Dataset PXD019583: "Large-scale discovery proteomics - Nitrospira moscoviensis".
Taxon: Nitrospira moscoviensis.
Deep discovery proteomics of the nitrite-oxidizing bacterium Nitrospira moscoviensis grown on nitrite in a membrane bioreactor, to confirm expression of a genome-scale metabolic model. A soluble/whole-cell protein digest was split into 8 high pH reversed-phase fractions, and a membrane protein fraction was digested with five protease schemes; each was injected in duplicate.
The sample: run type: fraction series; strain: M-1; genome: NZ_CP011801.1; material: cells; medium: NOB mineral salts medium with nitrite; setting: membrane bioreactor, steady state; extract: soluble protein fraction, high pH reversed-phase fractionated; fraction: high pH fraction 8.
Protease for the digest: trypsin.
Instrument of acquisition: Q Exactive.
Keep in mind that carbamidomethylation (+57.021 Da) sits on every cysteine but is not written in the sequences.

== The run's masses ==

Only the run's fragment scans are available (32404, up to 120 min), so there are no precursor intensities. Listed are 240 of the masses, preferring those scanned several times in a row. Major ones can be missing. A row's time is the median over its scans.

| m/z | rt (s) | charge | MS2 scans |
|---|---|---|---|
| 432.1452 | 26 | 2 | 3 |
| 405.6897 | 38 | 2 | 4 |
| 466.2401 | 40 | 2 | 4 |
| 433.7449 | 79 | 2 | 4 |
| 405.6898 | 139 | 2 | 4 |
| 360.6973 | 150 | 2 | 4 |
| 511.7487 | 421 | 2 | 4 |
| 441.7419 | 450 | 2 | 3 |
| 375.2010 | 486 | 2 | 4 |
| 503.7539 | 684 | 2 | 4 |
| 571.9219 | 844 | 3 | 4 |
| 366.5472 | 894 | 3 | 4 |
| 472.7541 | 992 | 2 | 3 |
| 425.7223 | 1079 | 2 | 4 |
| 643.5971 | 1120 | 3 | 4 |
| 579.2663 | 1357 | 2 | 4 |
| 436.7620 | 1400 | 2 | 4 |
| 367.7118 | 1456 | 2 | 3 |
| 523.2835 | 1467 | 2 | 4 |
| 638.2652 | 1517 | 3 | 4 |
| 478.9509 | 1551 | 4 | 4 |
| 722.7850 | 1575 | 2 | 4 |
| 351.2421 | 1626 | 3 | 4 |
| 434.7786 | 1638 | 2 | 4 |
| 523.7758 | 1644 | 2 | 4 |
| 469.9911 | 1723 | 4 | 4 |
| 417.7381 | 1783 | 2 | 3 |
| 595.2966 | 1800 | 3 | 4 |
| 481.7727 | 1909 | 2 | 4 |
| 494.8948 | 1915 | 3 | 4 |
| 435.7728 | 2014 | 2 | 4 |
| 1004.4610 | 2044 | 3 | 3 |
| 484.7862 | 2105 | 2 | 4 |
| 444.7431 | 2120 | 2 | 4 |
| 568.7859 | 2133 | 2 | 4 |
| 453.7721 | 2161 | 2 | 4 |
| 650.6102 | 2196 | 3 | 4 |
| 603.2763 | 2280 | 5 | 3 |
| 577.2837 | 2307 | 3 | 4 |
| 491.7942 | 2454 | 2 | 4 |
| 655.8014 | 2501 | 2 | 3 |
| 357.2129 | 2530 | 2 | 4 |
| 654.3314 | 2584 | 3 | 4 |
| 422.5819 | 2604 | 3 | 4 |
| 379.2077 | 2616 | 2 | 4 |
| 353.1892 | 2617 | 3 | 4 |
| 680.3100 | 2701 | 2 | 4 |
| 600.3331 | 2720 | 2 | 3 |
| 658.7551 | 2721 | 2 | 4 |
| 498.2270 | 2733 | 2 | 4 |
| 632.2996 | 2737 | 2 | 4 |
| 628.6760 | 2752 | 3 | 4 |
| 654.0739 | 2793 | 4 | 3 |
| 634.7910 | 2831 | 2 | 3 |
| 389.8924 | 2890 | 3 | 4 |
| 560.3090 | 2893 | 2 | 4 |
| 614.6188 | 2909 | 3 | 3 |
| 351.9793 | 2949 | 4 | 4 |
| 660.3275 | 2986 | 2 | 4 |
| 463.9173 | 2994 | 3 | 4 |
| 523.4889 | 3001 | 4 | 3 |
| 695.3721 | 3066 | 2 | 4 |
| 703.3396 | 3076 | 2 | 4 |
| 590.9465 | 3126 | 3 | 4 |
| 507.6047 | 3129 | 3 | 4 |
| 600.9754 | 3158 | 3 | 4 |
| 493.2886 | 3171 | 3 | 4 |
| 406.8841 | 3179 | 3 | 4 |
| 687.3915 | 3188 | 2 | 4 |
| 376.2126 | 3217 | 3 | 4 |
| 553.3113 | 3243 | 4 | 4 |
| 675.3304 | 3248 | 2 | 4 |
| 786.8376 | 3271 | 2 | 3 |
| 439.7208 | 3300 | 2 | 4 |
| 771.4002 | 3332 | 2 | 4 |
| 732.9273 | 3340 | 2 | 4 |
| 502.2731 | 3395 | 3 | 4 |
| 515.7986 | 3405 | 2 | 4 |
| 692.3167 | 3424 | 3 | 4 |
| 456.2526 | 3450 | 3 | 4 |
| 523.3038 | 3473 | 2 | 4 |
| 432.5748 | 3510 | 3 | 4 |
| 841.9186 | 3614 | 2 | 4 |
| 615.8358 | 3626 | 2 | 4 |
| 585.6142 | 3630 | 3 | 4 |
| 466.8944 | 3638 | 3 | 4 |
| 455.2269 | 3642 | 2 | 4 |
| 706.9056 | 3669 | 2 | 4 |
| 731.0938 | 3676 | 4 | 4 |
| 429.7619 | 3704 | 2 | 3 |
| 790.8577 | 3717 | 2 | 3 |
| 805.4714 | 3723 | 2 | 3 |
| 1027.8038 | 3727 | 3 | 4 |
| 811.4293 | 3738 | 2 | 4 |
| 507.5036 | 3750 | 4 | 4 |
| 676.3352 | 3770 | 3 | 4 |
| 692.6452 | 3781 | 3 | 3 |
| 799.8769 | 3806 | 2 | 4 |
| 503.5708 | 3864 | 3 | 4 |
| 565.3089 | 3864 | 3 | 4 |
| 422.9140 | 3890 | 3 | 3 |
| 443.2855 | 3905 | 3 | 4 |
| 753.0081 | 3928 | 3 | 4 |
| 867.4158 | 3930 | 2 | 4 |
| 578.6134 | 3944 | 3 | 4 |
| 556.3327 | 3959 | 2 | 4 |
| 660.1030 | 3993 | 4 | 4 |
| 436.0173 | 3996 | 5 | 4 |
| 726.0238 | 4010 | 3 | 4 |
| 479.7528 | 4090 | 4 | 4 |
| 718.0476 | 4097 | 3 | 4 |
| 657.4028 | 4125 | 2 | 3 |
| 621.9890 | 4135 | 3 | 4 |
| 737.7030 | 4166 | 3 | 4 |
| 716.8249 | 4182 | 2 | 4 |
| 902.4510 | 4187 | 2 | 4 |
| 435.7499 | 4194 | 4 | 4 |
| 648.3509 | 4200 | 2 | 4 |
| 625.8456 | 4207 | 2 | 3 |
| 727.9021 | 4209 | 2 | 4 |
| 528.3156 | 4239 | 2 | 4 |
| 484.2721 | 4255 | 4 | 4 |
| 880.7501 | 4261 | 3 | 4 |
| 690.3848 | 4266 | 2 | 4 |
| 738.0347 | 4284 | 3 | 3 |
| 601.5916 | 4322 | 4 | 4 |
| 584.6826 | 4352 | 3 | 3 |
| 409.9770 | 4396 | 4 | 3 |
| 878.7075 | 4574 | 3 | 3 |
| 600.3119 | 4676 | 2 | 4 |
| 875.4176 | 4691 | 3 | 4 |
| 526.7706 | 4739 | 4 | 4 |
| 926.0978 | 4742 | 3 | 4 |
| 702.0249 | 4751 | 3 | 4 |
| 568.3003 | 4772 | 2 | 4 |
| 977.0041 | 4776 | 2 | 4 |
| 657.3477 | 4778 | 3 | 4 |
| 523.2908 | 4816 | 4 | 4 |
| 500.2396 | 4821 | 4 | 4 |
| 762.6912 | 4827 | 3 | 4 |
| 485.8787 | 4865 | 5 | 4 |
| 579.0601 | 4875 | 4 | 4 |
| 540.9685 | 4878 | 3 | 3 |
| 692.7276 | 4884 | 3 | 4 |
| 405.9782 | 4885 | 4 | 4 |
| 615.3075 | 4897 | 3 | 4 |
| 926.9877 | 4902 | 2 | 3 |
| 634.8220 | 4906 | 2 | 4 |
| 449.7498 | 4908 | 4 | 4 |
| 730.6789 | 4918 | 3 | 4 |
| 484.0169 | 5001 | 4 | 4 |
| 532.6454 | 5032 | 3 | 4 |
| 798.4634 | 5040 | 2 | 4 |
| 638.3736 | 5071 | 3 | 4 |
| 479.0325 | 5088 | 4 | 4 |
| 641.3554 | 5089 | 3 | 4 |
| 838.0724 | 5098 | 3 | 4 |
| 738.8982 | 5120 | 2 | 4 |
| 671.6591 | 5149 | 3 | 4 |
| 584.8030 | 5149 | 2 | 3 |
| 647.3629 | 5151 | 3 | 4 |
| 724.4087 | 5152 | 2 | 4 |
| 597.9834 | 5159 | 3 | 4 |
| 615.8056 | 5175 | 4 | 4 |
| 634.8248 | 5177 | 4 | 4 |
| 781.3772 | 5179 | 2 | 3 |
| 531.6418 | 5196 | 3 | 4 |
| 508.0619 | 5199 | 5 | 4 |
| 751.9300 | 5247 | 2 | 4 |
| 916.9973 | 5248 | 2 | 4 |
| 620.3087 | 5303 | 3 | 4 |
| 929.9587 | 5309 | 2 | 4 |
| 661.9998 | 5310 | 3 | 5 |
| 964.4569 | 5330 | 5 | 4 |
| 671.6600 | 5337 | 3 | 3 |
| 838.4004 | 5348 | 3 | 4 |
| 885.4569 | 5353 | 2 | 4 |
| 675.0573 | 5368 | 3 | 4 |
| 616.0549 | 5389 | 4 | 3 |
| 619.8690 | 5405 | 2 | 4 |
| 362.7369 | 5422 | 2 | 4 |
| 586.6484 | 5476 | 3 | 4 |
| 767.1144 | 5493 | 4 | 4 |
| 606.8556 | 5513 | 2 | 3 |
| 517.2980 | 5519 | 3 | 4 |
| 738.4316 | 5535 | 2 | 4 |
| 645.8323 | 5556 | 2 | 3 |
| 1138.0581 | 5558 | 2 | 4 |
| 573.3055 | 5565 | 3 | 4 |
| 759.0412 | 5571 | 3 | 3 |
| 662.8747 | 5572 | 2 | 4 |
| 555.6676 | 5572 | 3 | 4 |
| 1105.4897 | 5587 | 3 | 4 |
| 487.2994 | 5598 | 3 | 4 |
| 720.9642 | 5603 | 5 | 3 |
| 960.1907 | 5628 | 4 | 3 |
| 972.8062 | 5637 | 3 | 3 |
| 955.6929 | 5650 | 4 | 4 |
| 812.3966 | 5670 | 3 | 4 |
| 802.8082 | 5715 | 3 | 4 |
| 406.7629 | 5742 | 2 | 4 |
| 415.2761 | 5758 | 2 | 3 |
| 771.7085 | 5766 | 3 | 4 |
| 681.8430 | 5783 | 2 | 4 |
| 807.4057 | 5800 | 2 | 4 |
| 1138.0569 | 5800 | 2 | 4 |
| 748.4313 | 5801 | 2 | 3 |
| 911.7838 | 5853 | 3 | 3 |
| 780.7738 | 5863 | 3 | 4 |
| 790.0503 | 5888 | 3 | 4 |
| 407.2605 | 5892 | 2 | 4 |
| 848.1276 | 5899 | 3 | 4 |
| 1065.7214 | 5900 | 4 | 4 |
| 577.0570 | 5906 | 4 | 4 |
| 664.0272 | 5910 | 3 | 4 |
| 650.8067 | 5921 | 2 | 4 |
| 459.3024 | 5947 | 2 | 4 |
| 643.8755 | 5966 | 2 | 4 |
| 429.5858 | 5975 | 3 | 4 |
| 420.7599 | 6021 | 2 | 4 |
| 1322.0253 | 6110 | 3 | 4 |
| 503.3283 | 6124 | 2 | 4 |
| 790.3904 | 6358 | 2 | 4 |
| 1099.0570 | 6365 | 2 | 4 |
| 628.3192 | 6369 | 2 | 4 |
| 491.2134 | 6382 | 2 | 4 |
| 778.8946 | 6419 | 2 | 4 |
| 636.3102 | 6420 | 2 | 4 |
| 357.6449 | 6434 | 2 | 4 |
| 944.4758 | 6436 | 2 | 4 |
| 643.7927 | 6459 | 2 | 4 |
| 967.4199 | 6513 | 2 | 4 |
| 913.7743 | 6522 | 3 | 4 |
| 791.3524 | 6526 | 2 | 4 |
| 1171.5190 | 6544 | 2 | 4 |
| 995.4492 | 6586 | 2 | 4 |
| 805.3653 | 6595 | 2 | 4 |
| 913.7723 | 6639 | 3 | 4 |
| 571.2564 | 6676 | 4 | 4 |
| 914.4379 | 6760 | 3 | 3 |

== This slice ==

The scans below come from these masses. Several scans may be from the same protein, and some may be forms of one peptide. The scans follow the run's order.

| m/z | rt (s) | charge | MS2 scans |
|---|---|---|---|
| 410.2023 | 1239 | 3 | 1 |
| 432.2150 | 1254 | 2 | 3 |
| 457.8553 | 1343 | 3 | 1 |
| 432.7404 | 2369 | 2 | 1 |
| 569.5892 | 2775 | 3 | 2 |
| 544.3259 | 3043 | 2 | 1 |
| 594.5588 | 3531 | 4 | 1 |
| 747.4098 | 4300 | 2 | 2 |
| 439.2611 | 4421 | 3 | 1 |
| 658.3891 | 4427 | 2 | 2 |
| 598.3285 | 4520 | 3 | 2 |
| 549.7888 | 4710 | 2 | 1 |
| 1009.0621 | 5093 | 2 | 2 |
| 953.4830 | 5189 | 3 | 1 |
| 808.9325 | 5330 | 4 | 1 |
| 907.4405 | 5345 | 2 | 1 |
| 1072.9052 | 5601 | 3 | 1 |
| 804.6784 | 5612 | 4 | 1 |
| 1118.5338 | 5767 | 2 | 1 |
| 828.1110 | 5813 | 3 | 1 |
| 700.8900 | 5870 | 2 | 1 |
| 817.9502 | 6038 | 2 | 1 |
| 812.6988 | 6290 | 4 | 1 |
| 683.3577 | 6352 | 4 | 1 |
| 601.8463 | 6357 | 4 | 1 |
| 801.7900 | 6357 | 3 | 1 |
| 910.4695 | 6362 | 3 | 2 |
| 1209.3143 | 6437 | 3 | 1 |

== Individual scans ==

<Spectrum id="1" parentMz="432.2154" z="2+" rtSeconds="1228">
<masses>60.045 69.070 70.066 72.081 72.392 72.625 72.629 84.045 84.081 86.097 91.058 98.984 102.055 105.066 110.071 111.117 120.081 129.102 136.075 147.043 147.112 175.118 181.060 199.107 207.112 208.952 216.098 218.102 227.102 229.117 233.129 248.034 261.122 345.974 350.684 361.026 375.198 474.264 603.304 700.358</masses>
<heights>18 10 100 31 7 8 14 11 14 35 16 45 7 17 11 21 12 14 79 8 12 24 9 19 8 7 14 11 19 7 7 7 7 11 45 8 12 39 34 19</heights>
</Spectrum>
Annotated peaks: 70.066 [immonium P], 136.075 [immonium Y], 350.684 [y6^2], 474.264 [y4], 603.304 [y5], 72.081 [immonium V], 175.118 [y1], 227.102 [internal PE], 700.358 [y6], 199.107 [internal PE-CO], 375.198 [y3], 84.045 [immonium E-H2O], 102.055 [immonium E], 233.129 [a2], 229.117 [internal EV], 261.122 [b2]
Likeliest peptide: YPEVAER 99%

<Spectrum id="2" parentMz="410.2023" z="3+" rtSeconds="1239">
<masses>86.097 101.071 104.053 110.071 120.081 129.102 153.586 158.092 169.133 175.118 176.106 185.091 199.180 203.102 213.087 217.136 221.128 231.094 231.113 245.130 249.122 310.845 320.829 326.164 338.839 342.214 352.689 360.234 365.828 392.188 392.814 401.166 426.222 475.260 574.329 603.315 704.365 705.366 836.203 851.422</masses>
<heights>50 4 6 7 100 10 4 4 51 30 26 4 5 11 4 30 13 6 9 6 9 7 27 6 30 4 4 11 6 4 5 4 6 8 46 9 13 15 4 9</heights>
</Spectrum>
Annotated peaks: 120.081 [immonium F], 175.118 [y1], 704.365 [y6], 221.128 [a2], 360.234 [y3], 249.122 [b2], 231.113 [b2-H2O], 603.315 [y5], 475.260 [y4], 426.222 [y7^2], 352.689 [y6^2], 158.092 [y1-NH3], 101.071 [immonium Q]
Likeliest peptide: FTEFTQDGKR 99%

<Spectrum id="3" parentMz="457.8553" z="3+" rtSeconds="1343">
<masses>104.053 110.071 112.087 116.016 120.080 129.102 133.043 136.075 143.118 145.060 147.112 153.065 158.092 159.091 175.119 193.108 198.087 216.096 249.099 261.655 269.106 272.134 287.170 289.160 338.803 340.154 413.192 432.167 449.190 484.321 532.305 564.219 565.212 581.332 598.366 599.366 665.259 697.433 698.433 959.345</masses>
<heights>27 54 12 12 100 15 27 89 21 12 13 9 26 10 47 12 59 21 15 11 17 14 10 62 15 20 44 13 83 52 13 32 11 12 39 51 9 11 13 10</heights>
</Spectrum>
Annotated peaks: 120.080 [immonium F], 136.075 [immonium Y], 449.190 [y4], 289.160 [y3], 110.071 [immonium H], 175.119 [y1], 413.192 [b3], 564.219 [y5], 104.053 [immonium M], 133.043 [immonium C(cam)], 158.092 [y1-NH3], 269.106 [internal HM], 272.134 [y3-NH3], 432.167 [y4-NH3], 112.087 [immonium R-NH3], 665.259 [y6]
Likeliest peptide: FQHMYTDCGGR 99%
Likely co-fragmented peptide: GSAVNPVLR, charge 2, m/z 456.76; its peaks: 145.060 [b2], 216.096 [b3], 484.321 [y4], 598.366 [y5], 697.433 [y6]

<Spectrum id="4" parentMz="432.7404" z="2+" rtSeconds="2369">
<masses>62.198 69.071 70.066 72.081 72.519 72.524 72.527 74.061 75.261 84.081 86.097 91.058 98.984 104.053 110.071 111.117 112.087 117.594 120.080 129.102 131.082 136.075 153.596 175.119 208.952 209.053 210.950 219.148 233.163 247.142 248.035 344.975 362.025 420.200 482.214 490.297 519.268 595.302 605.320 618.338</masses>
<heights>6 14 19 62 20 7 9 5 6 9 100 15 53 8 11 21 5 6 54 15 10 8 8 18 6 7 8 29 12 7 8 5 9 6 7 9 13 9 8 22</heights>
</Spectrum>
Annotated peaks: 72.081 [immonium V], 120.080 [immonium F], 219.148 [a2], 618.338 [y5], 175.119 [y1], 519.268 [y4], 104.053 [immonium M], 247.142 [b2], 420.200 [y3], 112.087 [immonium R-NH3]
Likeliest peptide: VFVVNMR 99%

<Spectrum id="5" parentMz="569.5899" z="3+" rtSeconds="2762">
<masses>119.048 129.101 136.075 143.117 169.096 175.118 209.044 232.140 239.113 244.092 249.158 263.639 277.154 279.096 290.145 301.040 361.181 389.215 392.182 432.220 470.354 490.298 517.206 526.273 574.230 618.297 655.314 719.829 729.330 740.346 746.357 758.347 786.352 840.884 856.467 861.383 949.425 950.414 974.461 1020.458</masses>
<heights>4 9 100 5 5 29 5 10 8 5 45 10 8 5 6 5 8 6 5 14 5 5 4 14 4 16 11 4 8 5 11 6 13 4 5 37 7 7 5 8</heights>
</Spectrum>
Annotated peaks: 136.075 [immonium Y], 175.118 [y1], 526.273 [y4], 786.352 [y6], 655.314 [y5], 263.639 [y4^2], 1020.458 [y8], 239.113 [b2], 949.425 [y7], 389.215 [y3], 758.347 [b7], 290.145 [y2], 740.346 [b7-H2O], 279.096 [internal YD], 517.206 [b4], 574.230 [b5]
Likeliest peptide: HTYDGLAYMEHVDR 99%

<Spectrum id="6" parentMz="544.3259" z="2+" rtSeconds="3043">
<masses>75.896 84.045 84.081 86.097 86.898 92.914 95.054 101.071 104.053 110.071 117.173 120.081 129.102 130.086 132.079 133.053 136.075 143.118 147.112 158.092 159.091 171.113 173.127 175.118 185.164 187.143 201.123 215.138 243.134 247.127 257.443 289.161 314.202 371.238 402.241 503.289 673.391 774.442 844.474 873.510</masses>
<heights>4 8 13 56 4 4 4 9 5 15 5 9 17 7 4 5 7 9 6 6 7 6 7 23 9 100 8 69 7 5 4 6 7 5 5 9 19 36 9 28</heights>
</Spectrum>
Annotated peaks: 187.143 [a2], 215.138 [b2], 86.097 [immonium L/I], 774.442 [y7], 873.510 [y8], 175.118 [y1], 673.391 [y6], 143.118 [internal GL-CO], 503.289 [y4], 201.123 [internal VT], 173.127 [internal VT-CO], 314.202 [b3], 171.113 [internal GL], 289.161 [y2], 158.092 [y1-NH3], 402.241 [y3]
Likeliest peptide: TLVTGLTLNR 99%

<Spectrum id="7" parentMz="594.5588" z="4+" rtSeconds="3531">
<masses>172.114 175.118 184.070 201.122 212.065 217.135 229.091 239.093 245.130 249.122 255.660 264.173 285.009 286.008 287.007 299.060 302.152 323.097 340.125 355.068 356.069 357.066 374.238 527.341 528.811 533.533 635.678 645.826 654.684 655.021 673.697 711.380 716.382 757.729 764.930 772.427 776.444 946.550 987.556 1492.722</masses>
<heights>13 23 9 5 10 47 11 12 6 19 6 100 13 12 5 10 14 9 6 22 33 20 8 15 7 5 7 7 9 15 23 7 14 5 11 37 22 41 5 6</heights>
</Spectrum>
Annotated peaks: 264.173 [y4^2], 175.118 [y1], 673.697 [y18^3], 655.021 [y17^3 M+1], 527.341 [y4], 716.382 [y19^3], 229.091 [b2], 764.930 [y13^2], 212.065 [b2-NH3], 654.684 [y17^3], 528.811 [y9^2], 635.678 [y16^3], 255.660 [y4-NH3^2], 340.125 [b3-NH3]
Likeliest peptide: NNQGGGYRPFEVTTIVDPVRR 90%

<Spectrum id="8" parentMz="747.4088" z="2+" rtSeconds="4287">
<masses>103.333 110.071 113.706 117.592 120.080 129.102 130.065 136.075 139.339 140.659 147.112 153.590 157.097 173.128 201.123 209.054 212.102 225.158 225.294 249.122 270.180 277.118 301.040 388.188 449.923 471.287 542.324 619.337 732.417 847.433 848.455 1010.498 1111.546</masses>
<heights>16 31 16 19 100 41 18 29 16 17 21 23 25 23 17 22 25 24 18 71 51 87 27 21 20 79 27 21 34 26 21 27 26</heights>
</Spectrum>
Annotated peaks: 270.180 [b3], 129.102 [a2], 732.417 [y7], 136.075 [immonium Y], 1010.498 [y9], 847.433 [y8], 1111.546 [y10], 157.097 [b2], 619.337 [y6], 147.112 [y1]
Likeliest peptide: VGILTYDIGSNTLK 99%

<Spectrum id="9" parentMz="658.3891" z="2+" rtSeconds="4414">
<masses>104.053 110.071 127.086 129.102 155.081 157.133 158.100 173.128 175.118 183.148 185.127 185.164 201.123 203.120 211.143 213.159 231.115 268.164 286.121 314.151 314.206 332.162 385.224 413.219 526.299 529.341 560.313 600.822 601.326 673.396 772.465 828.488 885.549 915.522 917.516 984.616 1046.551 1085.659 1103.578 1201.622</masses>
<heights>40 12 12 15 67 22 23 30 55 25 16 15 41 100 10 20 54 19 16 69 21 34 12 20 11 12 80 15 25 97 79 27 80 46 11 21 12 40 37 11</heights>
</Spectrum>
Annotated peaks: 203.120 [a2], 673.396 [y6], 885.549 [y8], 560.313 [y5], 772.465 [y7], 314.151 [b3-H2O], 175.118 [y1], 231.115 [b2], 201.123 [internal VT], 104.053 [immonium M], 1085.659 [y10], 332.162 [b3], 173.128 [internal VT-CO], 984.616 [y9], 314.206 [internal TVL], 213.159 [internal VL], 413.219 [b4-H2O], 185.164 [internal VL-CO], 526.299 [b5-H2O]
Likeliest peptide: MVTVLVLGNTLR 99%
Likely co-fragmented peptide: LPGMSGIELLQR, charge 2, m/z 657.36; its peaks: 211.143 [b2], 268.164 [b3], 529.341 [y4], 828.488 [y7], 915.522 [y8], 1103.578 [y10]

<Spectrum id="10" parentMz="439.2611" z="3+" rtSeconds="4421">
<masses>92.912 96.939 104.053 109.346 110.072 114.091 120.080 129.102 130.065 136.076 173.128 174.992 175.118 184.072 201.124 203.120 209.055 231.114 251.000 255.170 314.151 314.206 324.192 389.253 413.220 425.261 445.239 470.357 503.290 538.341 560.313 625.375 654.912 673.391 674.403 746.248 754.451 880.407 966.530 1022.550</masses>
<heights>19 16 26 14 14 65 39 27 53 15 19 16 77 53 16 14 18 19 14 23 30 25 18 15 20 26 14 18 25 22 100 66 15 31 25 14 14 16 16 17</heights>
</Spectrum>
Same neutral mass as scan 9, at another charge and at about the same time. The peaks in common include scan 9's b2, y1, y5 and y6.
Annotated peaks: 560.313 [y5], 175.118 [y1], 625.375 [b6-H2O], 673.391 [y6], 314.151 [b3-H2O], 104.053 [immonium M], 503.290 [y4], 314.206 [internal TVL], 413.220 [b4-H2O], 231.114 [b2], 173.128 [internal VT-CO], 201.124 [internal VT], 389.253 [y3], 754.451 [y7-H2O], 203.120 [a2]
Likeliest peptide: MVTVLVLGNTLR 99%

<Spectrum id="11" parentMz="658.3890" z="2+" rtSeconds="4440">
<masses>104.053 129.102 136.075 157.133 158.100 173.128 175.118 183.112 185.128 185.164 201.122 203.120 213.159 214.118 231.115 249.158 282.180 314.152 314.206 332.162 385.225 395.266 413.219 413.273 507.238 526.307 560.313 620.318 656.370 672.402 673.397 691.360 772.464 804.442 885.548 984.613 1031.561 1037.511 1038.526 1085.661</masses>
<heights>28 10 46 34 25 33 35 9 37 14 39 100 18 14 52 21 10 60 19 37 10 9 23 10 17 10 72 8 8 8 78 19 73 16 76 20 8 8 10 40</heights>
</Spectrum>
The same precursor as scan 9 and at about the same time. The peaks in common include scan 9's b3, y1, y5, y6, y7, y8, y9 and y10.
Annotated peaks: 203.120 [a2], 673.397 [y6], 885.548 [y8], 772.464 [y7], 560.313 [y5], 314.152 [b3-H2O], 231.115 [b2], 1085.661 [y10], 201.122 [internal VT], 332.162 [b3], 175.118 [y1], 173.128 [internal VT-CO], 104.053 [immonium M], 413.219 [b4-H2O], 984.613 [y9], 314.206 [internal TVL], 213.159 [internal VL], 185.164 [internal VL-CO], 413.273 [internal VTVL], 526.307 [b5-H2O], 183.112 [internal VT-H2O], 656.370 [y6-NH3]
Likeliest peptide: MVTVLVLGNTLR 99%

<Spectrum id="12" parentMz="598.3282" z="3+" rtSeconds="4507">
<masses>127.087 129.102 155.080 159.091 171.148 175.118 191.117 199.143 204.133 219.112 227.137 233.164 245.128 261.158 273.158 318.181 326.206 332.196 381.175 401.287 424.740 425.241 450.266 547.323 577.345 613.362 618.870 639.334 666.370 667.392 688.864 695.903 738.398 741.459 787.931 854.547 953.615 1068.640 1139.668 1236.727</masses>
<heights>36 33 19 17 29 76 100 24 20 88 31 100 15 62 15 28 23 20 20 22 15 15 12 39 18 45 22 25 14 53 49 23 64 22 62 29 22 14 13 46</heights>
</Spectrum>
Annotated peaks: 191.117 [a2], 219.112 [b2], 175.118 [y1], 738.398 [y13^2], 787.931 [y14^2], 688.864 [y12^2], 318.181 [b3], 639.334 [y11^2], 577.345 [y5], 425.241 [y7^2 M+1], 424.740 [y7^2]
Likeliest peptide: AFVVVNSIDRDAFALR 90%
Likely co-fragmented peptide: LFAAGPPADVLKPDILR, charge 3, m/z 598.35; its peaks: 261.158 [b2], 332.196 [b3], 401.287 [y3], 613.362 [y5], 741.459 [y6], 854.547 [y7], 953.615 [y8], 1068.640 [y9], 1139.668 [y10], 1236.727 [y11]

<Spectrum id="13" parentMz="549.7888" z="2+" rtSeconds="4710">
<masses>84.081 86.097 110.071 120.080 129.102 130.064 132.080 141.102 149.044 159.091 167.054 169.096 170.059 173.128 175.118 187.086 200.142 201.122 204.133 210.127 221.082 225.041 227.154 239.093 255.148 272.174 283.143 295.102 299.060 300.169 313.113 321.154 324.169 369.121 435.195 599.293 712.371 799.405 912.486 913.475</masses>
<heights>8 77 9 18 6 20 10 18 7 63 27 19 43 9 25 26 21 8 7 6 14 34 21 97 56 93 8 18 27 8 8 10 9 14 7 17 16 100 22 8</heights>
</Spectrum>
Annotated peaks: 799.405 [y6], 272.174 [a2], 86.097 [immonium L/I], 159.091 [immonium W], 175.118 [y1], 912.486 [y7], 120.080 [immonium F], 599.293 [y4], 712.371 [y5], 321.154 [y2-NH3], 173.128 [internal IS-CO], 300.169 [b2], 201.122 [internal IS], 435.195 [y3-NH3]
Likeliest peptide: WISIFNYR 99%

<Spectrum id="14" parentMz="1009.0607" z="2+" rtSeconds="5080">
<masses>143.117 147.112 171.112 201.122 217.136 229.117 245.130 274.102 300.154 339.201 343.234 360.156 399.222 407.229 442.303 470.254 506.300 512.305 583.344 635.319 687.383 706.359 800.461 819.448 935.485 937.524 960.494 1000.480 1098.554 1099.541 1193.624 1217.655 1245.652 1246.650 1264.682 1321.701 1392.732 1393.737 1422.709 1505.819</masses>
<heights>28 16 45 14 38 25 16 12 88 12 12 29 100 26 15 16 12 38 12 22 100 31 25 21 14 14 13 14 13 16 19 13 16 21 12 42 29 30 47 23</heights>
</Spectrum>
Annotated peaks: 399.222 [b4], 687.383 [y7], 300.154 [b3], 171.112 [b2], 1321.701 [y15], 217.136 [internal ML-CO], 512.305 [b5], 1393.737 [y16 M+1], 1392.732 [y16], 143.117 [a2], 229.117 [internal EV], 800.461 [y8], 1505.819 [y17], 1193.624 [y13], 245.130 [internal ML], 147.112 [y1], 937.524 [y9], 201.122 [y2-NH3], 1217.655 [b14], 1264.682 [y14]
Likeliest peptide: GIEVIIAGAGGAAHLPGMLAAK 99%

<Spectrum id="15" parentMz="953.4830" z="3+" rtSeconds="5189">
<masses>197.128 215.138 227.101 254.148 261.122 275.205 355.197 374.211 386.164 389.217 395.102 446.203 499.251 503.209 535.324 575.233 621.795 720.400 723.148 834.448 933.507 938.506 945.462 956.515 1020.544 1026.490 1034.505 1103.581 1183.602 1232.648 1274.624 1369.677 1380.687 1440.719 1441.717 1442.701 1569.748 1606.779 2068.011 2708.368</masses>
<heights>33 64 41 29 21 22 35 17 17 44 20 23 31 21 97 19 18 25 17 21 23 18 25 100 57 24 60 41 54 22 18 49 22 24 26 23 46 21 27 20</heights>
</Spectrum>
Annotated peaks: 535.324 [y4], 215.138 [b2], 1034.505 [y18^2], 1020.544 [y9], 1183.602 [y10], 1369.677 [y11], 1569.748 [y13], 389.217 [internal PYK], 197.128 [b2-H2O], 499.251 [internal PSSNI], 2068.011 [y18], 1441.717 [y12 M+1], 720.400 [y6], 1440.719 [y12], 933.507 [y8], 446.203 [internal GQPY], 275.205 [y2], 261.122 [internal PY], 834.448 [y7], 386.164 [internal PSSN]
Likeliest peptide: ITIGTFGTPSSNIEAWYSVNGQPYKK 90%

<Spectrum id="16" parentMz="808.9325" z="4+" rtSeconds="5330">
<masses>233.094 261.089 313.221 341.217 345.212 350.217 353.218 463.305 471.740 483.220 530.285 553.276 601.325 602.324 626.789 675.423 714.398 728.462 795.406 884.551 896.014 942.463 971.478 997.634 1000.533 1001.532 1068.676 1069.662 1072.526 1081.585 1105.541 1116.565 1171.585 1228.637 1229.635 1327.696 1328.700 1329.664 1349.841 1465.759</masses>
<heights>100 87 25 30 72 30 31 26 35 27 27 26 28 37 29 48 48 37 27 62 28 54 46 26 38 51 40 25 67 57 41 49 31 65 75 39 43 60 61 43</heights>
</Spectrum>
Annotated peaks: 345.212 [y3], 884.551 [y9], 1349.841 [y14], 942.463 [b8], 675.423 [y14^2], 1105.541 [b9], 1068.676 [y11], 728.462 [y7], 471.740 [b8^2], 353.218 [internal APAI], 341.217 [internal ALGV], 626.789 [b10^2], 795.406 [b7], 997.634 [y10], 553.276 [b9^2], 313.221 [internal LAK]
Likeliest peptide: IADRPQNFYM(ox)IGSMGNAPAIALGVALAKPTK via the M+1 peak 75% or IADRPQNFYMIGSM(ox)GNAPAIALGVALAKPTK via the M+1 peak 10%
The site of the modification is ambiguous.

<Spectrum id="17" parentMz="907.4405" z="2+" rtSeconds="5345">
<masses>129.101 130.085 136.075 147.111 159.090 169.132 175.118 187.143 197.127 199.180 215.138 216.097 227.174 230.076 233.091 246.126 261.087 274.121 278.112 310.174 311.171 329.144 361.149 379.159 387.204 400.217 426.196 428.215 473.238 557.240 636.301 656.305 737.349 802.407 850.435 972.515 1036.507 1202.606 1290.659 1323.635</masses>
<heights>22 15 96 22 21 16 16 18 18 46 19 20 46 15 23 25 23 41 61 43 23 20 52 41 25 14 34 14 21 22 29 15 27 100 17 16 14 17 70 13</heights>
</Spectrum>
Annotated peaks: 136.075 [immonium Y], 278.112 [b2], 361.149 [b3-H2O], 310.174 [y2], 379.159 [b3], 636.301 [y4], 737.349 [y5], 261.087 [b2-NH3], 129.101 [y1-H2O], 147.111 [y1], 473.238 [y3], 159.090 [immonium W], 216.097 [internal NT], 215.138 [internal TL], 187.143 [internal TL-CO], 197.127 [internal TL-H2O], 850.435 [y6], 130.085 [y1-NH3], 1036.507 [y7], 400.217 [internal NTLA], 1323.635 [b11-H2O]
Likeliest peptide: YNTLANTWITYYYK 99%

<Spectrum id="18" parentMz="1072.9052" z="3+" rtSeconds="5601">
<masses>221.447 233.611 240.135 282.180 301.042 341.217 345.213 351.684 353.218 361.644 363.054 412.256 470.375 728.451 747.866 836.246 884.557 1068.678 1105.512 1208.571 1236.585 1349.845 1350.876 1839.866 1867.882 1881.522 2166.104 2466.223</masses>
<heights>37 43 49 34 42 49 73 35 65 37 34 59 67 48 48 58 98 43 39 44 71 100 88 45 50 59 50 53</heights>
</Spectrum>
Annotated peaks: 1349.845 [y14], 884.557 [y9], 345.213 [y3], 1236.585 [b10], 353.218 [internal APAI], 341.217 [internal ALGV], 240.135 [internal APA], 1068.678 [y11], 282.180 [internal PAI]
Likeliest peptide: IADRPQNFYMIGSMGNAPAIALGVALAKPTK via the M+1 peak 60% or none of these 40%

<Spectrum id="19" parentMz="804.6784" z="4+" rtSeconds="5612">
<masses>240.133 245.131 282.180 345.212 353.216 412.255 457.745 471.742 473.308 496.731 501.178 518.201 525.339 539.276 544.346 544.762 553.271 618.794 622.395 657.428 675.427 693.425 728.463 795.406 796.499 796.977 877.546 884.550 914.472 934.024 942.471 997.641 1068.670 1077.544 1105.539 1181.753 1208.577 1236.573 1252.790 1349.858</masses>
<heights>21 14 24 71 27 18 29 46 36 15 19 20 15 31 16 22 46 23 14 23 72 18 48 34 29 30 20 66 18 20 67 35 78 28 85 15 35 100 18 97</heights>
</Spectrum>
Annotated peaks: 1236.573 [b10], 1349.858 [y14], 1105.539 [b9], 1068.670 [y11], 675.427 [y14^2], 345.212 [y3], 942.471 [b8], 884.550 [y9], 728.463 [y7], 471.742 [b8^2], 553.271 [b9^2], 473.308 [y4], 997.641 [y10], 1208.577 [a10], 795.406 [b7], 1077.544 [a9], 353.216 [internal APAI], 282.180 [internal PAI], 618.794 [b10^2], 657.428 [y6], 544.762 [b9-NH3^2], 240.133 [internal APA], 934.024 [y20^2], 1252.790 [y13], 544.346 [y5], 1181.753 [y12], 245.131 [internal MI]
Likeliest peptide: IADRPQNFYMIGSMGNAPAIALGVALAKPTK 99%

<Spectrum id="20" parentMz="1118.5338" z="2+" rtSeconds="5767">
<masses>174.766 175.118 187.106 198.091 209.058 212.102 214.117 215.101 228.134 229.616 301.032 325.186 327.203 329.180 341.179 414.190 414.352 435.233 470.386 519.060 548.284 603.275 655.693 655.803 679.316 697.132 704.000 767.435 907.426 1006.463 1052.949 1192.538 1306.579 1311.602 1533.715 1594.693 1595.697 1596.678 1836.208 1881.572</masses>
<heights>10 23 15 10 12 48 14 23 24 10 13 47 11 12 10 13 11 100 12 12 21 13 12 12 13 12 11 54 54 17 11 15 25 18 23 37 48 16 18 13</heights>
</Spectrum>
Annotated peaks: 1306.579 [y11], 1533.715 [y13], 548.284 [y5], 1006.463 [y9], 1192.538 [y10], 603.275 [b5], 679.316 [y6]
Likeliest peptide: YDPNLVNINWAQQMGTGWK via the M+1 peak 90%

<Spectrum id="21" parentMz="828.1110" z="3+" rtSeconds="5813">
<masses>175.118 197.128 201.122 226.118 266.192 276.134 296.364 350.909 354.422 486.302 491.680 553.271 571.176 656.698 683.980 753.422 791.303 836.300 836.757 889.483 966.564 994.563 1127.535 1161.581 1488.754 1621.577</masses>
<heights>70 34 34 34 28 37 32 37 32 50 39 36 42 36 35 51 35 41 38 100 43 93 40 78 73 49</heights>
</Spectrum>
Annotated peaks: 889.483 [y8], 994.563 [b9], 1488.754 [y14], 175.118 [y1], 753.422 [b7], 966.564 [a9]
Likeliest peptide: RLSPADLLQPVMGTNPALQAFSR 60% or none of these 40%

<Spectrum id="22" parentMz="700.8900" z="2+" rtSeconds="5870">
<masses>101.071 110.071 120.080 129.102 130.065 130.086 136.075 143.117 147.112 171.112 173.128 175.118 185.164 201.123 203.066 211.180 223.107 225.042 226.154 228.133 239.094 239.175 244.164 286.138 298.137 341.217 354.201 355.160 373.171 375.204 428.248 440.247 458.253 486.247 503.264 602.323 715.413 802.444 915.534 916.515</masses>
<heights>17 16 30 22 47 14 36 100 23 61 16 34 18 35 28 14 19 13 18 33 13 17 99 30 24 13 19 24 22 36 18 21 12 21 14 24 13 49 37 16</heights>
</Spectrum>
Annotated peaks: 143.117 [a2], 244.164 [y2], 171.112 [b2], 802.444 [y7], 915.534 [y8], 375.204 [y3], 201.123 [internal SL], 228.133 [internal VQ], 286.138 [b3], 203.066 [internal DS], 602.323 [y5], 355.160 [b4-H2O], 147.112 [y1], 129.102 [y1-H2O], 373.171 [b4], 428.248 [internal SIVQ], 226.154 [y2-H2O], 101.071 [immonium Q], 173.128 [internal SL-CO], 503.264 [y4], 130.086 [y1-NH3], 715.413 [y6], 341.217 [internal IVQ]
Likeliest peptide: GLDSLLSIVQMPK 99%

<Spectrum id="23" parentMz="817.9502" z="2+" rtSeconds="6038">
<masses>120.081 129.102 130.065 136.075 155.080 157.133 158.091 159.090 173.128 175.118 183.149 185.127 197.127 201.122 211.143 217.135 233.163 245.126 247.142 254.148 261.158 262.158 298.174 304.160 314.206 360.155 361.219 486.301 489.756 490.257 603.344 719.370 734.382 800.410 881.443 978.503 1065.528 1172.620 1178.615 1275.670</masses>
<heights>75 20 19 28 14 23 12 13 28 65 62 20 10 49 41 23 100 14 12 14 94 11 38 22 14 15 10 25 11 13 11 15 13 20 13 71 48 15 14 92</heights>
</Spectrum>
Annotated peaks: 233.163 [a2], 261.158 [b2], 1275.670 [y11], 120.081 [immonium F], 978.503 [y8], 175.118 [y1], 183.149 [internal PL-CO], 201.122 [internal LS], 1065.528 [y9], 211.143 [internal PL], 298.174 [internal PLS], 173.128 [internal LS-CO], 245.126 [internal PF], 1178.615 [y10], 734.382 [y6], 490.257 [y4], 881.443 [y7], 158.091 [y1-NH3], 247.142 [internal FV], 603.344 [y5], 489.756 [y8^2], 361.219 [y3], 197.127 [internal VP]
Likeliest peptide: LFVPLSPFMIESVR 99%

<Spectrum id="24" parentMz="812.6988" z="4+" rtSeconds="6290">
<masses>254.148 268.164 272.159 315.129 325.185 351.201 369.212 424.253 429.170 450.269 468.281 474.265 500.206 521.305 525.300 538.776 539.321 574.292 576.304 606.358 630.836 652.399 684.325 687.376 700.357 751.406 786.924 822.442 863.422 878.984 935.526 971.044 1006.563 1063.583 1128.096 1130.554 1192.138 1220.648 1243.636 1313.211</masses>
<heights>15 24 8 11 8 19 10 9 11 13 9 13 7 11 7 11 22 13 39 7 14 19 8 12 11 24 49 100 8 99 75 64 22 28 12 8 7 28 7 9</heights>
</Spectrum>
Annotated peaks: 822.442 [y15^2], 878.984 [y16^2], 935.526 [y17^2], 971.044 [y18^2], 786.924 [y14^2], 1063.583 [y20^2], 1220.648 [y24^2], 268.164 [internal PVA], 751.406 [y13^2], 1006.563 [y19^2], 254.148 [b3], 630.836 [y11^2], 574.292 [y10^2], 474.265 [y4], 687.376 [y12^2], 1128.096 [y21^2], 538.776 [y9^2], 700.357 [y6], 315.129 [internal AEN], 369.212 [internal PVAT], 468.281 [internal PVATV], 424.253 [b5], 1130.554 [y10-NH3], 863.422 [y7], 272.159 [internal VAT], 525.300 [b6], 606.358 [b7-H2O], 1243.636 [y11-NH3], 1192.138 [y23^2]
Likeliest peptide: GVPVATVAIGGAENAALLAAQILAGRYPEVAER 99%

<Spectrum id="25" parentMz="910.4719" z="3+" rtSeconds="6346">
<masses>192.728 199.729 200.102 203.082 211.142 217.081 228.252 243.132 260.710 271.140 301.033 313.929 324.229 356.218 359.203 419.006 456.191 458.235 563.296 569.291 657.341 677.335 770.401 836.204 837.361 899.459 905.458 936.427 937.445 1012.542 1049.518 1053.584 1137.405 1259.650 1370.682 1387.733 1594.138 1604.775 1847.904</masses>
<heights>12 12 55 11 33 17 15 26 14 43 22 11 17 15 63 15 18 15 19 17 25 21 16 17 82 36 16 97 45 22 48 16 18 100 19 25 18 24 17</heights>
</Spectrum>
Annotated peaks: 1259.650 [y11], 936.427 [y8], 837.361 [y7], 359.203 [y3], 200.102 [b2], 1049.518 [y9], 271.140 [b3], 899.459 [b9], 211.142 [internal PL], 243.132 [internal LE], 1387.733 [y12], 657.341 [b7], 1012.542 [b10], 677.335 [y6], 1370.682 [y12-NH3], 563.296 [y5], 456.191 [b5-NH3], 217.081 [internal TD], 324.229 [internal PLI], 356.218 [internal LLE]
Likeliest peptide: AQAMAALLELITDQPLIVCNGFPSR via the M+1 peak 90% or AQAMAALLELITDQ(deam)PLIVCNGFPSR 5%
Deamidation and a 13C precursor both add about 1 Da.

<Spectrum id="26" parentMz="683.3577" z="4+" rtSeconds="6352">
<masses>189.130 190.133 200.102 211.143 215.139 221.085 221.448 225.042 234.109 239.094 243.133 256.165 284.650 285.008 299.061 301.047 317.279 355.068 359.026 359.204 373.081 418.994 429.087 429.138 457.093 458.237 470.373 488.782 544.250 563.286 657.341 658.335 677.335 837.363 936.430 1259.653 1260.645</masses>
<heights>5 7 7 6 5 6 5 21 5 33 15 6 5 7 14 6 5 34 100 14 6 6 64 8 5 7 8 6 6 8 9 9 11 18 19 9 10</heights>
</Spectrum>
Annotated peaks: 936.430 [y8], 837.363 [y7], 359.204 [y3], 677.335 [y6], 657.341 [b7], 1259.653 [y11], 563.286 [y5], 200.102 [b2], 544.250 [b6]
Likeliest peptide: AQAMAALLELITDQPLIVCNGFPSR via the M+2 peak 90%

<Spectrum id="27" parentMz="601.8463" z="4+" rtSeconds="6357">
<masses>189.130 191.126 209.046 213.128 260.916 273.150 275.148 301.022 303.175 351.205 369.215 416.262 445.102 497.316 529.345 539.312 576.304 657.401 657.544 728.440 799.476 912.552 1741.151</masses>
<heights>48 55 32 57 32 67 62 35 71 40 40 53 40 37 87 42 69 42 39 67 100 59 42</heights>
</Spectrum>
Annotated peaks: 799.476 [y8], 529.345 [y5], 303.175 [y3], 728.440 [y7], 912.552 [y9], 416.262 [y4], 657.401 [y6], 369.215 [internal PVAT]
Likeliest peptide: GVPVATVAIGGAENAALLAAQILAGR via the M+1 peak 90%

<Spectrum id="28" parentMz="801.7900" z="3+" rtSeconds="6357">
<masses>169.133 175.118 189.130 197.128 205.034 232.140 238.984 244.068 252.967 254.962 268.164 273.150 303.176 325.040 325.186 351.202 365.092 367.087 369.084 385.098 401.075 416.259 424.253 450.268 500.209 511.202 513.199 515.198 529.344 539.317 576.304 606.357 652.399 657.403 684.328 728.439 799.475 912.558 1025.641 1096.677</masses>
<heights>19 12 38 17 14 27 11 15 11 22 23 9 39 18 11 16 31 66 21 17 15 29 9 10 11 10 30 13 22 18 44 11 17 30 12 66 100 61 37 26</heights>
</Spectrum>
Annotated peaks: 799.475 [y8], 728.439 [y7], 912.558 [y9], 303.176 [y3], 1025.641 [y10], 657.403 [y6], 416.259 [y4], 232.140 [y2], 1096.677 [y11], 268.164 [internal PVA], 529.344 [y5], 169.133 [internal VP-CO], 539.317 [internal PVATVA], 197.128 [internal VP], 175.118 [y1], 606.357 [b7-H2O], 424.253 [b5]
Likeliest peptide: GVPVATVAIGGAENAALLAAQILAGR 90%

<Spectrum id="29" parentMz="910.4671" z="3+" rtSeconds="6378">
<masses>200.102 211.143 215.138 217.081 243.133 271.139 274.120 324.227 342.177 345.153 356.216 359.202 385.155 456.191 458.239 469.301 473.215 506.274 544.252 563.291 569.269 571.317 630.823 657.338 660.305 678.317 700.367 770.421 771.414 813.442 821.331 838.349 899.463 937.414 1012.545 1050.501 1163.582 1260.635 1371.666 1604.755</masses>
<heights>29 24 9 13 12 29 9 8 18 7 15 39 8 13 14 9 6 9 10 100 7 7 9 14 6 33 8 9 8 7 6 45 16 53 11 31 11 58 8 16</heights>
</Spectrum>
Annotated peaks: 563.291 [y5], 1260.635 [y11], 937.414 [y8], 838.349 [y7], 359.202 [y3], 678.317 [y6], 1050.501 [y9], 200.102 [b2], 271.139 [b3], 211.143 [internal PL], 342.177 [y3-NH3], 899.463 [b9], 1604.755 [y14], 356.216 [internal LLE], 657.338 [b7], 456.191 [b5-NH3], 217.081 [internal TD], 243.133 [internal LE], 1012.545 [b10], 1163.582 [y10], 544.252 [b6], 630.823 [y11^2], 215.138 [internal IT], 506.274 [y4], 770.421 [b8], 469.301 [internal LLEL], 274.120 [internal AMA], 385.155 [b4-NH3], 324.227 [internal PLI], 1371.666 [y12-NH3], 473.215 [b5], 660.305 [y6-H2O]
Likeliest peptide: AQAMAALLELITDQPLIVCN(deam)GFPSR 99%

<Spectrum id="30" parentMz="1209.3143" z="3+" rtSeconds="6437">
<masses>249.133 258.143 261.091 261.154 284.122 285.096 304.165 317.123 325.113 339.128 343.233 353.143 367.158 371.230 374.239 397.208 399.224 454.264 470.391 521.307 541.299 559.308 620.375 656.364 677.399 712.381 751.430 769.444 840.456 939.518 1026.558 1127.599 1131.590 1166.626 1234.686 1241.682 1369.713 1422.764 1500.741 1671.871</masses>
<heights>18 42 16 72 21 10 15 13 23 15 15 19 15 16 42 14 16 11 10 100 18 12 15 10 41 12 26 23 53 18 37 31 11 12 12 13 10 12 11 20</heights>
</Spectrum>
Annotated peaks: no ion series assigned
Likeliest peptide: no reliable match

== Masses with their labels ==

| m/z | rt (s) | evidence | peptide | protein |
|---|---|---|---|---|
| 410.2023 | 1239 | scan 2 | FTEFTQDGKR | Uncharacterized protein (A0A0K2G7L6) |
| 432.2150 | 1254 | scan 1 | YPEVAER | purE |
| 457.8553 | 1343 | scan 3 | FQHMYTDCGGR | Fibronectin type-III domain-containing protein (A0A0K2GFN6) |
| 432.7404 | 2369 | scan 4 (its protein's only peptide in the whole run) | VFVVNMR | FemAB-related protein, PEP-CTERM system-associated (A0A0K2GFP8) (rests on one peptide) |
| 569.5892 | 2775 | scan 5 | HTYDGLAYMEHVDR | Fibronectin type-III domain-containing protein (A0A0K2GFN6) |
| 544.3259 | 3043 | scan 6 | TLVTGLTLNR | Uncharacterized protein (A0A0K2G7L6) |
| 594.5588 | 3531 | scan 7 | NNQGGGYRPFEVTTIVDPVRR | Fibronectin type-III domain-containing protein (A0A0K2GFN6) |
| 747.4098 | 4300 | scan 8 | VGILTYDIGSNTLK | Fibronectin type-III domain-containing protein (A0A0K2GFN6) |
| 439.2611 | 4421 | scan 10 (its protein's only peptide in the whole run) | MVTVLVLGNTLR | MoaD/ThiS family protein (A0A0K2GBG1) (rests on one peptide) |
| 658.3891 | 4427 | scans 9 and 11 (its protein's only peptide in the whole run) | MVTVLVLGNTLR | MoaD/ThiS family protein (A0A0K2GBG1) (rests on one peptide) |
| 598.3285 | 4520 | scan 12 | AFVVVNSIDRDAFALR | Fibronectin type-III domain-containing protein (A0A0K2GFN6) |
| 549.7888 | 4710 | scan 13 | WISIFNYR | Fibronectin type-III domain-containing protein (A0A0K2GFN6) |
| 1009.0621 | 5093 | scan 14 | GIEVIIAGAGGAAHLPGMLAAK | purE |
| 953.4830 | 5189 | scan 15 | ITIGTFGTPSSNIEAWYSVNGQPYKK | Fibronectin type-III domain-containing protein (A0A0K2GFN6) |
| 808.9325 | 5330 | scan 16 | IADRPQNFYM(ox)IGSMGNAPAIALGVALAKPTK via the M+1 peak (site uncertain) | comE |
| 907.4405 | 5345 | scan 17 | YNTLANTWITYYYK | Fibronectin type-III domain-containing protein (A0A0K2GFN6) |
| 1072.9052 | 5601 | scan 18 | IADRPQNFYMIGSMGNAPAIALGVALAKPTK via the M+1 peak (uncertain) | comE, if the peptide is right |
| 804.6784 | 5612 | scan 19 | IADRPQNFYMIGSMGNAPAIALGVALAKPTK | comE |
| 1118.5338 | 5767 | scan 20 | YDPNLVNINWAQQMGTGWK via the M+1 peak | Fibronectin type-III domain-containing protein (A0A0K2GFN6) |
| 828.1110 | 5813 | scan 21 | RLSPADLLQPVMGTNPALQAFSR (uncertain) | Uncharacterized protein (A0A0K2G7L6), if the peptide is right |
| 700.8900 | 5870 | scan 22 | GLDSLLSIVQMPK | purE |
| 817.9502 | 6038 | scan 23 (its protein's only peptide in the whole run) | LFVPLSPFMIESVR | Uncharacterized protein (A0A0K2GA87) (rests on one peptide) |
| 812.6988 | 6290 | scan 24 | GVPVATVAIGGAENAALLAAQILAGRYPEVAER | purE |
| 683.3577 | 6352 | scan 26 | AQAMAALLELITDQPLIVCNGFPSR via the M+2 peak | comE |
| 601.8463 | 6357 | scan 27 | GVPVATVAIGGAENAALLAAQILAGR via the M+1 peak | purE |
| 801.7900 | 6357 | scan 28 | GVPVATVAIGGAENAALLAAQILAGR | purE |
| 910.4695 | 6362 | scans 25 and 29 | AQAMAALLELITDQPLIVCN(deam)GFPSR | comE |
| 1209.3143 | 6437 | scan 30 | unknown | - |

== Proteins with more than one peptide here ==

- Scans 1, 14, 22, 24, 27 and 28: 5 peptides of N5-carboxyaminoimidazole ribonucleotide mutase (purE, A0A0K2GI72). These scans cover residues 78-99 and 116-161 of its 196 residues.
- Scans 2 and 6: 2 peptides of Uncharacterized protein (NITMOv2_0433, A0A0K2G7L6). These scans cover residues 74-93 of its 348 residues. Scan 21 may belong here too.
- Scans 3, 5, 7, 8, 12, 13, 15, 17 and 20: 9 peptides of Fibronectin type-III domain-containing protein (NITMOv2_3374, A0A0K2GFN6). These scans cover residues 136-149, 217-230, 233-253, 359-374, 574-592, 618-628 and 663-710 of its 779 residues.
- Scans 16, 19, 25, 26 and 29: 2 peptides of Sulfopyruvate decarboxylase, beta subunit (comE, A0A0K2G7V5). These scans cover residues 12-36 and 41-71 of its 192 residues. Scan 18 may belong here too.